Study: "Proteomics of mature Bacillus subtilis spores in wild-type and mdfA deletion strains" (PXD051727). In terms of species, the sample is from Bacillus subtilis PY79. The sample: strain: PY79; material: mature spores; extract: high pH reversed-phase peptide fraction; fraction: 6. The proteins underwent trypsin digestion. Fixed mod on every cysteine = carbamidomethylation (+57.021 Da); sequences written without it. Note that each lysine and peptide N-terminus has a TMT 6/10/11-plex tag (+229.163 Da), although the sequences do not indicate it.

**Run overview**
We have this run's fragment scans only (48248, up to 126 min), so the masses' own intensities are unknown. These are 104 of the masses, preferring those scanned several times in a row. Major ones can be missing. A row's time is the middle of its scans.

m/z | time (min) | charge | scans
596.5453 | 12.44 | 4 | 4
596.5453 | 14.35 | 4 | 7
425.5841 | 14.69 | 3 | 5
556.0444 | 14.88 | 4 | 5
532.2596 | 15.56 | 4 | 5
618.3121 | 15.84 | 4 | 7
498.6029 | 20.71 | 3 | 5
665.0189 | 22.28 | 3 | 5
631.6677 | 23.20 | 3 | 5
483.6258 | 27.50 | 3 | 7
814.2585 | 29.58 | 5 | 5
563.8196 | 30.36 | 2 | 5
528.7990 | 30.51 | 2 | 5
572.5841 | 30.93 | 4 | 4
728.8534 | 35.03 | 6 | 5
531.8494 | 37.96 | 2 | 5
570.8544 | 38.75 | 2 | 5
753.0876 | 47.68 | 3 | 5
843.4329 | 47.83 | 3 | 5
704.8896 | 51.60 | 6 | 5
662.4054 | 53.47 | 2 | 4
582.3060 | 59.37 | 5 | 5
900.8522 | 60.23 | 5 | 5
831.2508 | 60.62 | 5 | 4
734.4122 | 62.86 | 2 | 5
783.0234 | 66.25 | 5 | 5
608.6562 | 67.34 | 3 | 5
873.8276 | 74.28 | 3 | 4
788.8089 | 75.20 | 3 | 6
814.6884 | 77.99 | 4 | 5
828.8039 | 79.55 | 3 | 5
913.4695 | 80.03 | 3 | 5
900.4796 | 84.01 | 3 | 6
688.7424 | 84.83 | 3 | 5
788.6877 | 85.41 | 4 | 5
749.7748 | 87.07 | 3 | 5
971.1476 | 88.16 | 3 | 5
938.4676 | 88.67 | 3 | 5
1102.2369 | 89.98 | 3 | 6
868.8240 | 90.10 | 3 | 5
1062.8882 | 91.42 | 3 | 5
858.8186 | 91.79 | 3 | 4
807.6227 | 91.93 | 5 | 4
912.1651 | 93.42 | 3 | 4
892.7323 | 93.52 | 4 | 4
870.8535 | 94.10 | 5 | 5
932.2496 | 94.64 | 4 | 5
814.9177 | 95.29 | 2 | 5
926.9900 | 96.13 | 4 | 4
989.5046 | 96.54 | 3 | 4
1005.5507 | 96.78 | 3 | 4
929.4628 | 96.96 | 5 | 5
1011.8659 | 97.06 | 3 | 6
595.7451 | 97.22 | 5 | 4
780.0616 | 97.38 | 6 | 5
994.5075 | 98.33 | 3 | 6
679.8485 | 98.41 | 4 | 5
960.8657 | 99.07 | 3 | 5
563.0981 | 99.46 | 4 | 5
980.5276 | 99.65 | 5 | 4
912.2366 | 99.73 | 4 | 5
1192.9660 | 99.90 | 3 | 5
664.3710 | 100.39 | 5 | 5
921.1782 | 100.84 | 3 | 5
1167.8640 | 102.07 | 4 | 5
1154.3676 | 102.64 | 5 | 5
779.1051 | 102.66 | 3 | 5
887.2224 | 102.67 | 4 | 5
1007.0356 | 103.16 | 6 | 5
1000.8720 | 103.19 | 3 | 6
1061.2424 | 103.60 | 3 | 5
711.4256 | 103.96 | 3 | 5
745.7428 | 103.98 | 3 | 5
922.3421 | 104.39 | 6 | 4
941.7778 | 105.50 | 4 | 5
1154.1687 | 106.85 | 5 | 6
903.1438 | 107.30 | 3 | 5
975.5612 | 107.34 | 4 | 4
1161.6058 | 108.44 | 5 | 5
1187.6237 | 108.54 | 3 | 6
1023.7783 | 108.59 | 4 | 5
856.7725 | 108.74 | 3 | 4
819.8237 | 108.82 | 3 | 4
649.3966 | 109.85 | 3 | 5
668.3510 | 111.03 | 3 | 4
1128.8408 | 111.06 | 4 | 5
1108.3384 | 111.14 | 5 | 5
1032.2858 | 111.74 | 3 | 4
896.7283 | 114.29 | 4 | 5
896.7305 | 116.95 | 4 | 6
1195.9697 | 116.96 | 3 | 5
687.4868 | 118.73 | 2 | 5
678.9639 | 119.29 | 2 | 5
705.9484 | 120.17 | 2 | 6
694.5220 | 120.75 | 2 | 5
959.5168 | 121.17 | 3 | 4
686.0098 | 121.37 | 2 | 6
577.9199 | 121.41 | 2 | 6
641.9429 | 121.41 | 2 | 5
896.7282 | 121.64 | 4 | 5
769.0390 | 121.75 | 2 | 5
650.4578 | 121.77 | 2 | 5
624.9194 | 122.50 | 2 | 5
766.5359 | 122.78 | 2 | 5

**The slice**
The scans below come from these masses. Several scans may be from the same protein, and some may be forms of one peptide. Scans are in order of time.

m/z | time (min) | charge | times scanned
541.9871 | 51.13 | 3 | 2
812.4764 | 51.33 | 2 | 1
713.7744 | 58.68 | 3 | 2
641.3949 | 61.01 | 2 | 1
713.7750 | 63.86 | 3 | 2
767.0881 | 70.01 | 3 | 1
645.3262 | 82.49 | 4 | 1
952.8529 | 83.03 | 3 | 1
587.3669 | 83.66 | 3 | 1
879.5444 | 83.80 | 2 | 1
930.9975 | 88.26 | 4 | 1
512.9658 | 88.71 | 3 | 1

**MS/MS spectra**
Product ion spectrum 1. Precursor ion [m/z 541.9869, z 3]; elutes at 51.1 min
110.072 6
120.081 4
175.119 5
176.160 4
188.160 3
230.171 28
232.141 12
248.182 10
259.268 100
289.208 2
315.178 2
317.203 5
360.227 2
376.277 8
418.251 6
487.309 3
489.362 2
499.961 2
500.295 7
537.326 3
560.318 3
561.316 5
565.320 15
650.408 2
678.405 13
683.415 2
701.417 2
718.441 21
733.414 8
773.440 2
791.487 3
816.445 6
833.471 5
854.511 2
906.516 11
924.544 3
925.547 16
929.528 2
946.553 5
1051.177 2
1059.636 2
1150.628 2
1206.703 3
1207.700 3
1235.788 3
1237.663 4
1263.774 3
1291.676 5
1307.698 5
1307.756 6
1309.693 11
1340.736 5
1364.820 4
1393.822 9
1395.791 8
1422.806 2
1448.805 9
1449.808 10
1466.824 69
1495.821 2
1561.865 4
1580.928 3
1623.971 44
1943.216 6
Sequence: STFLIDKEGR
Confidence: 99%
Protein: Peroxiredoxin Bcp (ygaF, Q796Y8)
Fragment ions: 120.081 is immonium F, 175.119 is y1, 230.171 is cleaved tag, 232.141 is y2, 289.208 is a1, 317.203 is b1, 418.251 is b2, 537.326 is a3, 565.320 is b3, 650.408 is a4, 678.405 is b4, 701.417 is y4-NH3, 718.441 is y4, 791.487 is b5, 816.445 is y5-NH3, 833.471 is y5, 906.516 is b6, 929.528 is y6-NH3, 946.553 is y6, 1059.636 is y7, 1206.703 is y8, 1207.700 is y8 isotope, 1235.788 is a7, 1263.774 is b7, 1307.756 is y9

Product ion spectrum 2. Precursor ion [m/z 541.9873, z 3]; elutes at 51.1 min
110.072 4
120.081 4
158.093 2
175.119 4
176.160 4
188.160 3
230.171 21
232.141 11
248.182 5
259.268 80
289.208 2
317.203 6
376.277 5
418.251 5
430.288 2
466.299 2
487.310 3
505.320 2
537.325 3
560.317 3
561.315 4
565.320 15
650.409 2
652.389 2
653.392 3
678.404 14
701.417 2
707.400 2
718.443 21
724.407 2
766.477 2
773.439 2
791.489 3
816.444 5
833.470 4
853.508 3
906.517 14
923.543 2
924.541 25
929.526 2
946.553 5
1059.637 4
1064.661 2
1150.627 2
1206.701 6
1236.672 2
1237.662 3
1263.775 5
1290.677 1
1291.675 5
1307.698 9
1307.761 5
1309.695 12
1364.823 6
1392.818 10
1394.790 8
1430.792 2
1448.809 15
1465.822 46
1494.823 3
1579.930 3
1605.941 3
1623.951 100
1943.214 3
Same precursor as scan 1 and at about the same time. The peaks in common include that scan's y1, y2, y4, y5, y6, y7, y8 and y9.
Sequence: STFLIDKEGR
Confidence: 99%
Protein: Peroxiredoxin Bcp (ygaF, Q796Y8)
Fragment ions: 120.081 is immonium F, 158.093 is y1-NH3, 175.119 is y1, 230.171 is cleaved tag, 232.141 is y2, 289.208 is a1, 317.203 is b1, 418.251 is b2, 537.325 is a3, 565.320 is b3, 650.409 is a4, 678.404 is b4, 701.417 is y4-NH3, 718.443 is y4, 791.489 is b5, 816.444 is y5-NH3, 833.470 is y5, 906.517 is b6, 929.526 is y6-NH3, 946.553 is y6, 1059.637 is y7, 1206.701 is y8, 1263.775 is b7, 1307.761 is y9, 1364.823 is a8, 1392.818 is b8, 1623.951 is parent

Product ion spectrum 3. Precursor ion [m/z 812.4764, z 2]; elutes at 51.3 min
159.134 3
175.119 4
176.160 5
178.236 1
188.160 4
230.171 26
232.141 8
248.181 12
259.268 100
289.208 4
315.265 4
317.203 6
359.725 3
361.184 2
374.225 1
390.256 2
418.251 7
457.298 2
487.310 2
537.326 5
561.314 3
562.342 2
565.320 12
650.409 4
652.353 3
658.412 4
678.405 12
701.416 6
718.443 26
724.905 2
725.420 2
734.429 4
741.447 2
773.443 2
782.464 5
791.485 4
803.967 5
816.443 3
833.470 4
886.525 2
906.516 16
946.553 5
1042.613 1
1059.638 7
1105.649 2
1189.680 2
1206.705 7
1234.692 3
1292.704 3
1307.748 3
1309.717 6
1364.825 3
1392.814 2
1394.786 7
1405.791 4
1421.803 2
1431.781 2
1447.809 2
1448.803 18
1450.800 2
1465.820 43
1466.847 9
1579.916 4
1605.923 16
The same neutral mass as scan 1, in a different charge state and at about the same time. The peaks in common include scan 1's y1, y2, y4, y5, y6, y7, y8 and y9.
Sequence: STFLIDKEGR
Confidence: 99%
Protein: Peroxiredoxin Bcp (ygaF, Q796Y8)
Fragment ions: 175.119 is y1, 230.171 is cleaved tag, 232.141 is y2, 289.208 is a1, 317.203 is b1, 361.184 is y3, 390.256 is a2, 418.251 is b2, 537.326 is a3, 565.320 is b3, 650.409 is a4, 678.405 is b4, 701.416 is y4-NH3, 718.443 is y4, 725.420 is b9++, 791.485 is b5, 803.967 is parent-NH3++, 816.443 is y5-NH3, 833.470 is y5, 906.516 is b6, 946.553 is y6, 1042.613 is y7-NH3, 1059.638 is y7, 1189.680 is y8-NH3, 1206.705 is y8, 1307.748 is y9, 1364.825 is a8, 1392.814 is b8

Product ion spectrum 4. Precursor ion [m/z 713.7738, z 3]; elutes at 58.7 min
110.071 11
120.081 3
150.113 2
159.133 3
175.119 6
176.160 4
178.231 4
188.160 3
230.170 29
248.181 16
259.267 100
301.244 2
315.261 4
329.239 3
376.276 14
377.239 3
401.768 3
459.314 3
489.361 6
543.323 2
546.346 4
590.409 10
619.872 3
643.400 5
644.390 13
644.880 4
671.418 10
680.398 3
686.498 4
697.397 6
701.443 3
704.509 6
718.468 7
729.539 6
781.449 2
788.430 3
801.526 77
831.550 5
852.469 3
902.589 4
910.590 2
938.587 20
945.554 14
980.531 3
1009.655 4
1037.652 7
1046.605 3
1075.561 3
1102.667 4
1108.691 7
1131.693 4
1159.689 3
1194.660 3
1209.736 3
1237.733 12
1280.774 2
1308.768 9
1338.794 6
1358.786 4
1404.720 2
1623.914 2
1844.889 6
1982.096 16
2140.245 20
Sequence: VKDHVAEALQTLK
Confidence: 99%
Protein: Peroxiredoxin Bcp (ygaF, Q796Y8)
Fragment ions: 110.071 is immonium H, 230.170 is cleaved tag, 301.244 is a1, 329.239 is b1, 376.276 is y1, 489.361 is y2, 543.323 is y8-NH3++, 590.409 is y3, 686.498 is b2, 701.443 is y4-NH3, 718.468 is y4, 801.526 is b3, 831.550 is y5, 902.589 is y6, 910.590 is a4, 938.587 is b4, 1009.655 is a5, 1037.652 is b5, 1102.667 is y8, 1108.691 is b6, 1209.736 is a7, 1237.733 is b7, 1280.774 is a8, 1308.768 is b8, 1338.794 is y10
Probably co-isolated: GWKDTIQAHAGEVLR, charge 3, m/z 713.74; its peaks: 175.119 is y1, 852.469 is y8, 945.554 is b4, 980.531 is y9, 1046.605 is b5, 1159.689 is b6, 1194.660 is y11, 1358.786 is b8, 1623.914 is b11

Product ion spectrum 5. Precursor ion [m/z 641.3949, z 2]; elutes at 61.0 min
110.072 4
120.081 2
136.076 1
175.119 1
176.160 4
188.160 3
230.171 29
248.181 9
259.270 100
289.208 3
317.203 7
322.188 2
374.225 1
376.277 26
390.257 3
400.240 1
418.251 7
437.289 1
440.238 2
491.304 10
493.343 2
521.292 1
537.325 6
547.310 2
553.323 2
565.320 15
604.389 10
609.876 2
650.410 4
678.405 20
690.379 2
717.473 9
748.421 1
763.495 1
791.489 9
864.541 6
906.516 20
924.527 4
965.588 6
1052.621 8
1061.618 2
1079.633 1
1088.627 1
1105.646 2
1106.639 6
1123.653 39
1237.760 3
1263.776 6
Relative to scan 3, this peptide measures about 342.16 Da lighter. Shared peaks include that scan's b1, b2, b3, b4, b5 and b6. Shifted by that mass: scan 3's y4 to 376.277 (y1 here), y5 to 491.304 (y2 here), y6 to 604.389 (y3 here), y7 to 717.473 (y4 here), y8 to 864.541 (y5 here).
Sequence: STFLIDK
Confidence: 99%
Protein: Peroxiredoxin Bcp (ygaF, Q796Y8)
Fragment ions: 120.081 is immonium F, 230.171 is cleaved tag, 289.208 is a1, 317.203 is b1, 376.277 is y1, 390.257 is a2, 400.240 is b2-H2O, 418.251 is b2, 491.304 is y2, 537.325 is a3, 547.310 is b3-H2O, 565.320 is b3, 604.389 is y3, 650.410 is a4, 678.405 is b4, 717.473 is y4, 763.495 is a5, 791.489 is b5, 864.541 is y5, 906.516 is b6, 965.588 is y6

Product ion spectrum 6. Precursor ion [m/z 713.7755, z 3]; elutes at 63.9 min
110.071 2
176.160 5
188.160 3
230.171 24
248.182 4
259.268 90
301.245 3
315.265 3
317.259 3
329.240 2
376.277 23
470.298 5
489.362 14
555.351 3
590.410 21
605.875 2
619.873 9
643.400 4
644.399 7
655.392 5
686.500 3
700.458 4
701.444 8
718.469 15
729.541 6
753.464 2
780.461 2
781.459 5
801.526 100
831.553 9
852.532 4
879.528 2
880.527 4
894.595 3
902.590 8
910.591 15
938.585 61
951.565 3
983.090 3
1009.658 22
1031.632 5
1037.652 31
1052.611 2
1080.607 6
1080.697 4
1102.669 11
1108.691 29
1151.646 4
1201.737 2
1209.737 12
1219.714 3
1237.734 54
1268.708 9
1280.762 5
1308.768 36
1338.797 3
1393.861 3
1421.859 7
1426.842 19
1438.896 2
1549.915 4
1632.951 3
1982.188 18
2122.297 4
Same precursor as scan 4, but 5 min later. The peaks in common include scan 4's y1, y2, y3, y4, y5, y6, y8 and y10.
Sequence: VKDHVAEALQTLK
Confidence: 99%
Protein: Peroxiredoxin Bcp (ygaF, Q796Y8)
Fragment ions: 110.071 is immonium H, 230.171 is cleaved tag, 301.245 is a1, 329.240 is b1, 376.277 is y1, 489.362 is y2, 590.410 is y3, 686.500 is b2, 700.458 is y4-H2O, 701.444 is y4-NH3, 718.469 is y4, 801.526 is b3, 831.553 is y5, 902.590 is y6, 910.591 is a4, 938.585 is b4, 1009.658 is a5, 1031.632 is y7, 1037.652 is b5, 1080.697 is a6, 1102.669 is y8, 1108.691 is b6, 1201.737 is y9, 1209.737 is a7, 1219.714 is b7-H2O, 1237.734 is b7, 1308.768 is b8, 1338.797 is y10, 1393.861 is a9, 1421.859 is b9, 1549.915 is b10, 1632.951 is b11-H2O

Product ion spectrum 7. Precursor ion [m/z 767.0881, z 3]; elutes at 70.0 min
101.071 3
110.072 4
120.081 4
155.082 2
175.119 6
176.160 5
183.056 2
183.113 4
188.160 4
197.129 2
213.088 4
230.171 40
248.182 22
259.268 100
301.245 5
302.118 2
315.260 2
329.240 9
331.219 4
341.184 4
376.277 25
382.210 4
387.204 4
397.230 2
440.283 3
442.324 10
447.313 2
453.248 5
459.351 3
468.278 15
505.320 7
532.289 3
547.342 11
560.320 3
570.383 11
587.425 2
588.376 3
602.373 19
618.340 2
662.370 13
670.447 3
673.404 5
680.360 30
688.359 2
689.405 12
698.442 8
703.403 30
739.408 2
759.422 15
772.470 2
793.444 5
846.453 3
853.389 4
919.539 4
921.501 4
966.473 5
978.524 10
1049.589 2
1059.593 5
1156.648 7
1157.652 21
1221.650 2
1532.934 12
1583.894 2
Sequence: VIQM[Oxidation]ENDSQKFEK
Confidence: 65%
Protein: Putative prophage capsid protein XkdG (xkdG, P54327), if the peptide is right
Fragment ions: 101.071 is immonium Q, 120.081 is immonium F, 230.171 is cleaved tag, 301.245 is a1, 329.240 is b1, 376.277 is y1, 442.324 is b2, 505.320 is y2, 570.383 is b3, 1583.894 is b10-CH4SO
Probably co-isolated: THPDLQGVPGM[Oxidation]FVNTVALR, charge 3, m/z 766.41; its peaks: 175.119 is y1, 468.278 is b2, 673.404 is y6, 680.360 is b4, 772.470 is y7, 793.444 is b5, 919.539 is y8, 921.501 is b6, 978.524 is b7

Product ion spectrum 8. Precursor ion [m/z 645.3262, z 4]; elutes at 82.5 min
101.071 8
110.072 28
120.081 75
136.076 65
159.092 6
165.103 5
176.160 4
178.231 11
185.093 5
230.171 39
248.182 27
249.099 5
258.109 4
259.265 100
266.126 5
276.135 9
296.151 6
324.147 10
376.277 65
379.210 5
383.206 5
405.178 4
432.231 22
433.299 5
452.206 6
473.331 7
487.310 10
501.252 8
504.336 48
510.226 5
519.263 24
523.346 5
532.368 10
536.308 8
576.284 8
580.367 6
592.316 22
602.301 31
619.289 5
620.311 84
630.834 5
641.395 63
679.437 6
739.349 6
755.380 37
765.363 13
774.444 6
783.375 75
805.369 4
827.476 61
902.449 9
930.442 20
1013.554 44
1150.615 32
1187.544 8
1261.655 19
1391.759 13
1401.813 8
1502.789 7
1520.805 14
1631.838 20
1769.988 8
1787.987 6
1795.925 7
Sequence: SDSTYFQEIQHWWHQK
Confidence: 99%
Protein: Uncharacterized HTH-type transcriptional regulator YkuM (ykuM, O34827)
Fragment ions: 101.071 is immonium Q, 110.072 is immonium H, 120.081 is immonium F, 136.076 is immonium Y, 159.092 is immonium W, 230.171 is cleaved tag, 258.109 is internal-QE, 266.126 is internal-QH, 276.135 is internal-FQ, 296.151 is internal-HW-CO, 324.147 is internal-HW, 376.277 is y1, 379.210 is internal-IQH, 405.178 is internal-FQE, 432.231 is b2, 452.206 is internal-QHW, 487.310 is y2-NH3, 501.252 is b3-H2O, 504.336 is y2, 510.226 is internal-HWW, 519.263 is b3, 592.316 is a4, 602.301 is b4-H2O, 620.311 is b4, 641.395 is y3, 755.380 is a5, 765.363 is b5-H2O, 783.375 is b5, 827.476 is y4, 902.449 is a6, 930.442 is b6, 1013.554 is y5, 1150.615 is y6, 1187.544 is b8, 1261.655 is y7-NH3, 1391.759 is y8, 1502.789 is y9-H2O, 1520.805 is y9, 1631.838 is y10-NH3, 1795.925 is y11

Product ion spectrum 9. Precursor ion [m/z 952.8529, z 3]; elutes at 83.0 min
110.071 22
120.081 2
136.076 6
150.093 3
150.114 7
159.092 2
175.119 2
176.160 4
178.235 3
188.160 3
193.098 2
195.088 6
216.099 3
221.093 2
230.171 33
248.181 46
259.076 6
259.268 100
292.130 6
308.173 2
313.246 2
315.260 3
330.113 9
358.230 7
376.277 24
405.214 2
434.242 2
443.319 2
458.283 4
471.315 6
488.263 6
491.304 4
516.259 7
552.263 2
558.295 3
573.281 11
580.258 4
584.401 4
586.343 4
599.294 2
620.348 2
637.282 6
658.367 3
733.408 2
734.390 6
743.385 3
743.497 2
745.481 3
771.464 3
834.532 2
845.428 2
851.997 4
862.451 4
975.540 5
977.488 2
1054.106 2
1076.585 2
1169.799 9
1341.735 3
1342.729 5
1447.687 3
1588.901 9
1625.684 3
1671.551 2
Sequence: QMALHGIGYAILPSVTLQNEDK
Confidence: 90%
Protein: Uncharacterized HTH-type transcriptional regulator YkuM (ykuM, O34827)
Fragment ions: 110.071 is immonium H, 136.076 is immonium Y, 230.171 is cleaved tag, 292.130 is internal-GYA, 308.173 is internal-LHG, 358.230 is b1, 376.277 is y1, 405.214 is internal-IGYA, 434.242 is b6++, 491.304 is y2, 620.348 is y3, 734.390 is y4, 845.428 is y5-NH3, 862.451 is y5, 975.540 is y6, 1076.585 is y7, 1341.735 is y10-H2O

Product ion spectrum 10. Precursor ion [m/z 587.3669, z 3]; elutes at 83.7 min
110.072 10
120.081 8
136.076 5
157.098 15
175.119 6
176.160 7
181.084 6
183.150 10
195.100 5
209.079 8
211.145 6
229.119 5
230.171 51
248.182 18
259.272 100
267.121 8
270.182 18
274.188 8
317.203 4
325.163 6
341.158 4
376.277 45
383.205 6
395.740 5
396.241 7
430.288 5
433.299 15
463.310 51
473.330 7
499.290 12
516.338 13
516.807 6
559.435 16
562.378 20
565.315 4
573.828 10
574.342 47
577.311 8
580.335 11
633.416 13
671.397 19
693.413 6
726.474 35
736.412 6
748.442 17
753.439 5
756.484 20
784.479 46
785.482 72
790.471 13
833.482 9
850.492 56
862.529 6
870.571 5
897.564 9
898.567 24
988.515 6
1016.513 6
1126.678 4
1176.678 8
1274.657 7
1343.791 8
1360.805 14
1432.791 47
Sequence: SLSGPLILDAVSK as its M+2 isotope
Confidence: 99%
Protein: Probable L-serine dehydratase, alpha chain (sdaAA, O34607)
Fragment ions: 230.171 is cleaved tag, 317.203 is b1, 376.277 is y1, 430.288 is b2, 463.310 is y2, 562.378 is y3, 574.342 is b4, 633.416 is y4, 671.397 is b5, 748.442 is y5, 756.484 is a6, 784.479 is b6, 785.482 is b6 isotope, 897.564 is b7, 898.567 is b7 isotope

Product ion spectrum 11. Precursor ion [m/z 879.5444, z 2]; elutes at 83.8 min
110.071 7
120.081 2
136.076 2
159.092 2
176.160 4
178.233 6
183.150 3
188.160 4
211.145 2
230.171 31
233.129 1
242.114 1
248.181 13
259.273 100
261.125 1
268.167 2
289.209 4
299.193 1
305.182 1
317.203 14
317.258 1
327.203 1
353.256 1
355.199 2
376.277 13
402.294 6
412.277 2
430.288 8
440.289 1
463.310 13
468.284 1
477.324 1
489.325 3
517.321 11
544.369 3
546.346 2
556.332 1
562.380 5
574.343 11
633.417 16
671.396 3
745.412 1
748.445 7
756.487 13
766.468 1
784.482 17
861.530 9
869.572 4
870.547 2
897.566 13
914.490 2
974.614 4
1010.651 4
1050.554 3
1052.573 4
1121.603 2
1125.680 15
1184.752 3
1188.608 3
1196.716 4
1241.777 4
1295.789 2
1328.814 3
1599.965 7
Sequence: SLSGPLILDAVSK
Confidence: 99%
Protein: Probable L-serine dehydratase, alpha chain (sdaAA, O34607)
Fragment ions: 183.150 is internal-PL-CO, 211.145 is internal-PL, 230.171 is cleaved tag, 242.114 is internal-SGP, 268.167 is internal-GPL, 289.209 is a1, 317.203 is b1, 355.199 is internal-LSGP, 376.277 is y1, 402.294 is a2, 412.277 is b2-H2O, 430.288 is b2, 463.310 is y2, 489.325 is a3, 517.321 is b3, 544.369 is y3-H2O, 546.346 is a4, 556.332 is b4-H2O, 562.380 is y3, 574.343 is b4, 633.417 is y4, 671.396 is b5, 748.445 is y5, 756.487 is a6, 766.468 is b6-H2O, 784.482 is b6, 861.530 is y6, 869.572 is a7, 870.547 is parent-H2O++, 897.566 is b7, 974.614 is y7, 1010.651 is b8, 1125.680 is b9, 1184.752 is y9, 1196.716 is b10, 1241.777 is y10, 1295.789 is b11, 1328.814 is y11

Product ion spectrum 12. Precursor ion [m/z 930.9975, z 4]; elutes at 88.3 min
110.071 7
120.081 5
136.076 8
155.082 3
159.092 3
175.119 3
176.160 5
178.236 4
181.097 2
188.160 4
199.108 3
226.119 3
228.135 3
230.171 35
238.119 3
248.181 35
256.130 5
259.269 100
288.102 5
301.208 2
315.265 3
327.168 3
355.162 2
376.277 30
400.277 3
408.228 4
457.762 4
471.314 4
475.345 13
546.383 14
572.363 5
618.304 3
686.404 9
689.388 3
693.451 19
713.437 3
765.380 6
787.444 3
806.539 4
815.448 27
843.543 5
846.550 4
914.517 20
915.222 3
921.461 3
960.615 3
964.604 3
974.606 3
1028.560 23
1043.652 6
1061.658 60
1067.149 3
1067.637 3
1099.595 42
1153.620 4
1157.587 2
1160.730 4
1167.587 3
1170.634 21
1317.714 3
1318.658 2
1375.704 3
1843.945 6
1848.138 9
Sequence: AVATNEVNAAM[Oxidation]GTICATPTAGSAGVVPGTLFAVK
Confidence: 99%
Protein: Probable L-serine dehydratase, alpha chain (sdaAA, O34607)
Fragment ions: 120.081 is immonium F, 155.082 is internal-PG, 181.097 is internal-TP-H2O, 199.108 is internal-TP, 228.135 is internal-AGV, 230.171 is cleaved tag, 238.119 is internal-PGT-H2O, 256.130 is internal-PGT, 301.208 is b1, 327.168 is internal-PTAG, 376.277 is y1, 400.277 is b2, 471.314 is b3, 475.345 is y2, 546.383 is y3, 572.363 is b4, 686.404 is b5, 693.451 is y4, 806.539 is y5, 815.448 is b6, 914.517 is b7, 964.604 is y7, 1028.560 is b8, 1043.652 is y8-H2O, 1061.658 is y8, 1099.595 is b9, 1160.730 is y9, 1170.634 is b10

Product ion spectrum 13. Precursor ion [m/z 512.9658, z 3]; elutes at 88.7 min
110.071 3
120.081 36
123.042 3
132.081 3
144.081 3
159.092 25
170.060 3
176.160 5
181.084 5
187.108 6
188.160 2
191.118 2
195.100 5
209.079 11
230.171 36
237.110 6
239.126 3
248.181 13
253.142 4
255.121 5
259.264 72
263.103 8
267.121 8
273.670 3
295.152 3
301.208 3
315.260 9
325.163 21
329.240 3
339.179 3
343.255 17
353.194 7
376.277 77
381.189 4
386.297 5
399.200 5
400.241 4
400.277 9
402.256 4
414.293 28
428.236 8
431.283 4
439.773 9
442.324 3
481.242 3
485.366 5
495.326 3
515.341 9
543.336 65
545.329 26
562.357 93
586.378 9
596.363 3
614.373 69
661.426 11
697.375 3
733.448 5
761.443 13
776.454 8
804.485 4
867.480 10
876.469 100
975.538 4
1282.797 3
Sequence: LAEAFDVWK
Confidence: 99%
Protein: Peroxiredoxin Bcp (ygaF, Q796Y8)
Fragment ions: 120.081 is immonium F, 159.092 is immonium W, 230.171 is cleaved tag, 263.103 is internal-FD, 315.260 is a1, 343.255 is b1, 376.277 is y1, 386.297 is a2, 414.293 is b2, 515.341 is a3, 543.336 is b3, 545.329 is y2-NH3, 562.357 is y2, 586.378 is a4, 596.363 is b4-H2O, 614.373 is b4, 661.426 is y3, 733.448 is a5, 761.443 is b5, 776.454 is y4, 876.469 is b6, 975.538 is b7

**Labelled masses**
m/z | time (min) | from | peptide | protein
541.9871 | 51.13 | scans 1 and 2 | STFLIDKEGR | ygaF
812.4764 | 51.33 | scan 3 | STFLIDKEGR | ygaF
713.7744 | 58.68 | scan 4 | VKDHVAEALQTLK | ygaF
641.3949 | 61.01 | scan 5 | STFLIDK | ygaF
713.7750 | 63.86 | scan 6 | VKDHVAEALQTLK | ygaF
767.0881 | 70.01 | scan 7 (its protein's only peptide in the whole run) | VIQM[Oxidation]ENDSQKFEK (uncertain) | xkdG, if the peptide is right (rests on one peptide)
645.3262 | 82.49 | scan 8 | SDSTYFQEIQHWWHQK | ykuM
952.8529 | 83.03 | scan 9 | QMALHGIGYAILPSVTLQNEDK | ykuM
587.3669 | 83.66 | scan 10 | SLSGPLILDAVSK as its M+2 isotope | sdaAA
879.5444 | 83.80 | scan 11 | SLSGPLILDAVSK | sdaAA
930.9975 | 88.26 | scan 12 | AVATNEVNAAM[Oxidation]GTICATPTAGSAGVVPGTLFAVK | sdaAA
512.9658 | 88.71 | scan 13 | LAEAFDVWK | ygaF

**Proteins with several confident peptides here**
- Scans 1, 2, 3, 4, 5, 6 and 13: 4 peptides of Peroxiredoxin Bcp (ygaF, Q796Y8). These scans cover residues 98-106, 121-130 and 140-152 of its 157 residues.
- Scans 8 and 9: 2 peptides of Uncharacterized HTH-type transcriptional regulator YkuM (ykuM, O34827). These scans cover residues 189-204 and 223-244 of its 293 residues.
- Scans 10, 11 and 12: 2 peptides of Probable L-serine dehydratase, alpha chain (sdaAA, O34607). These scans cover residues 83-129 of its 300 residues.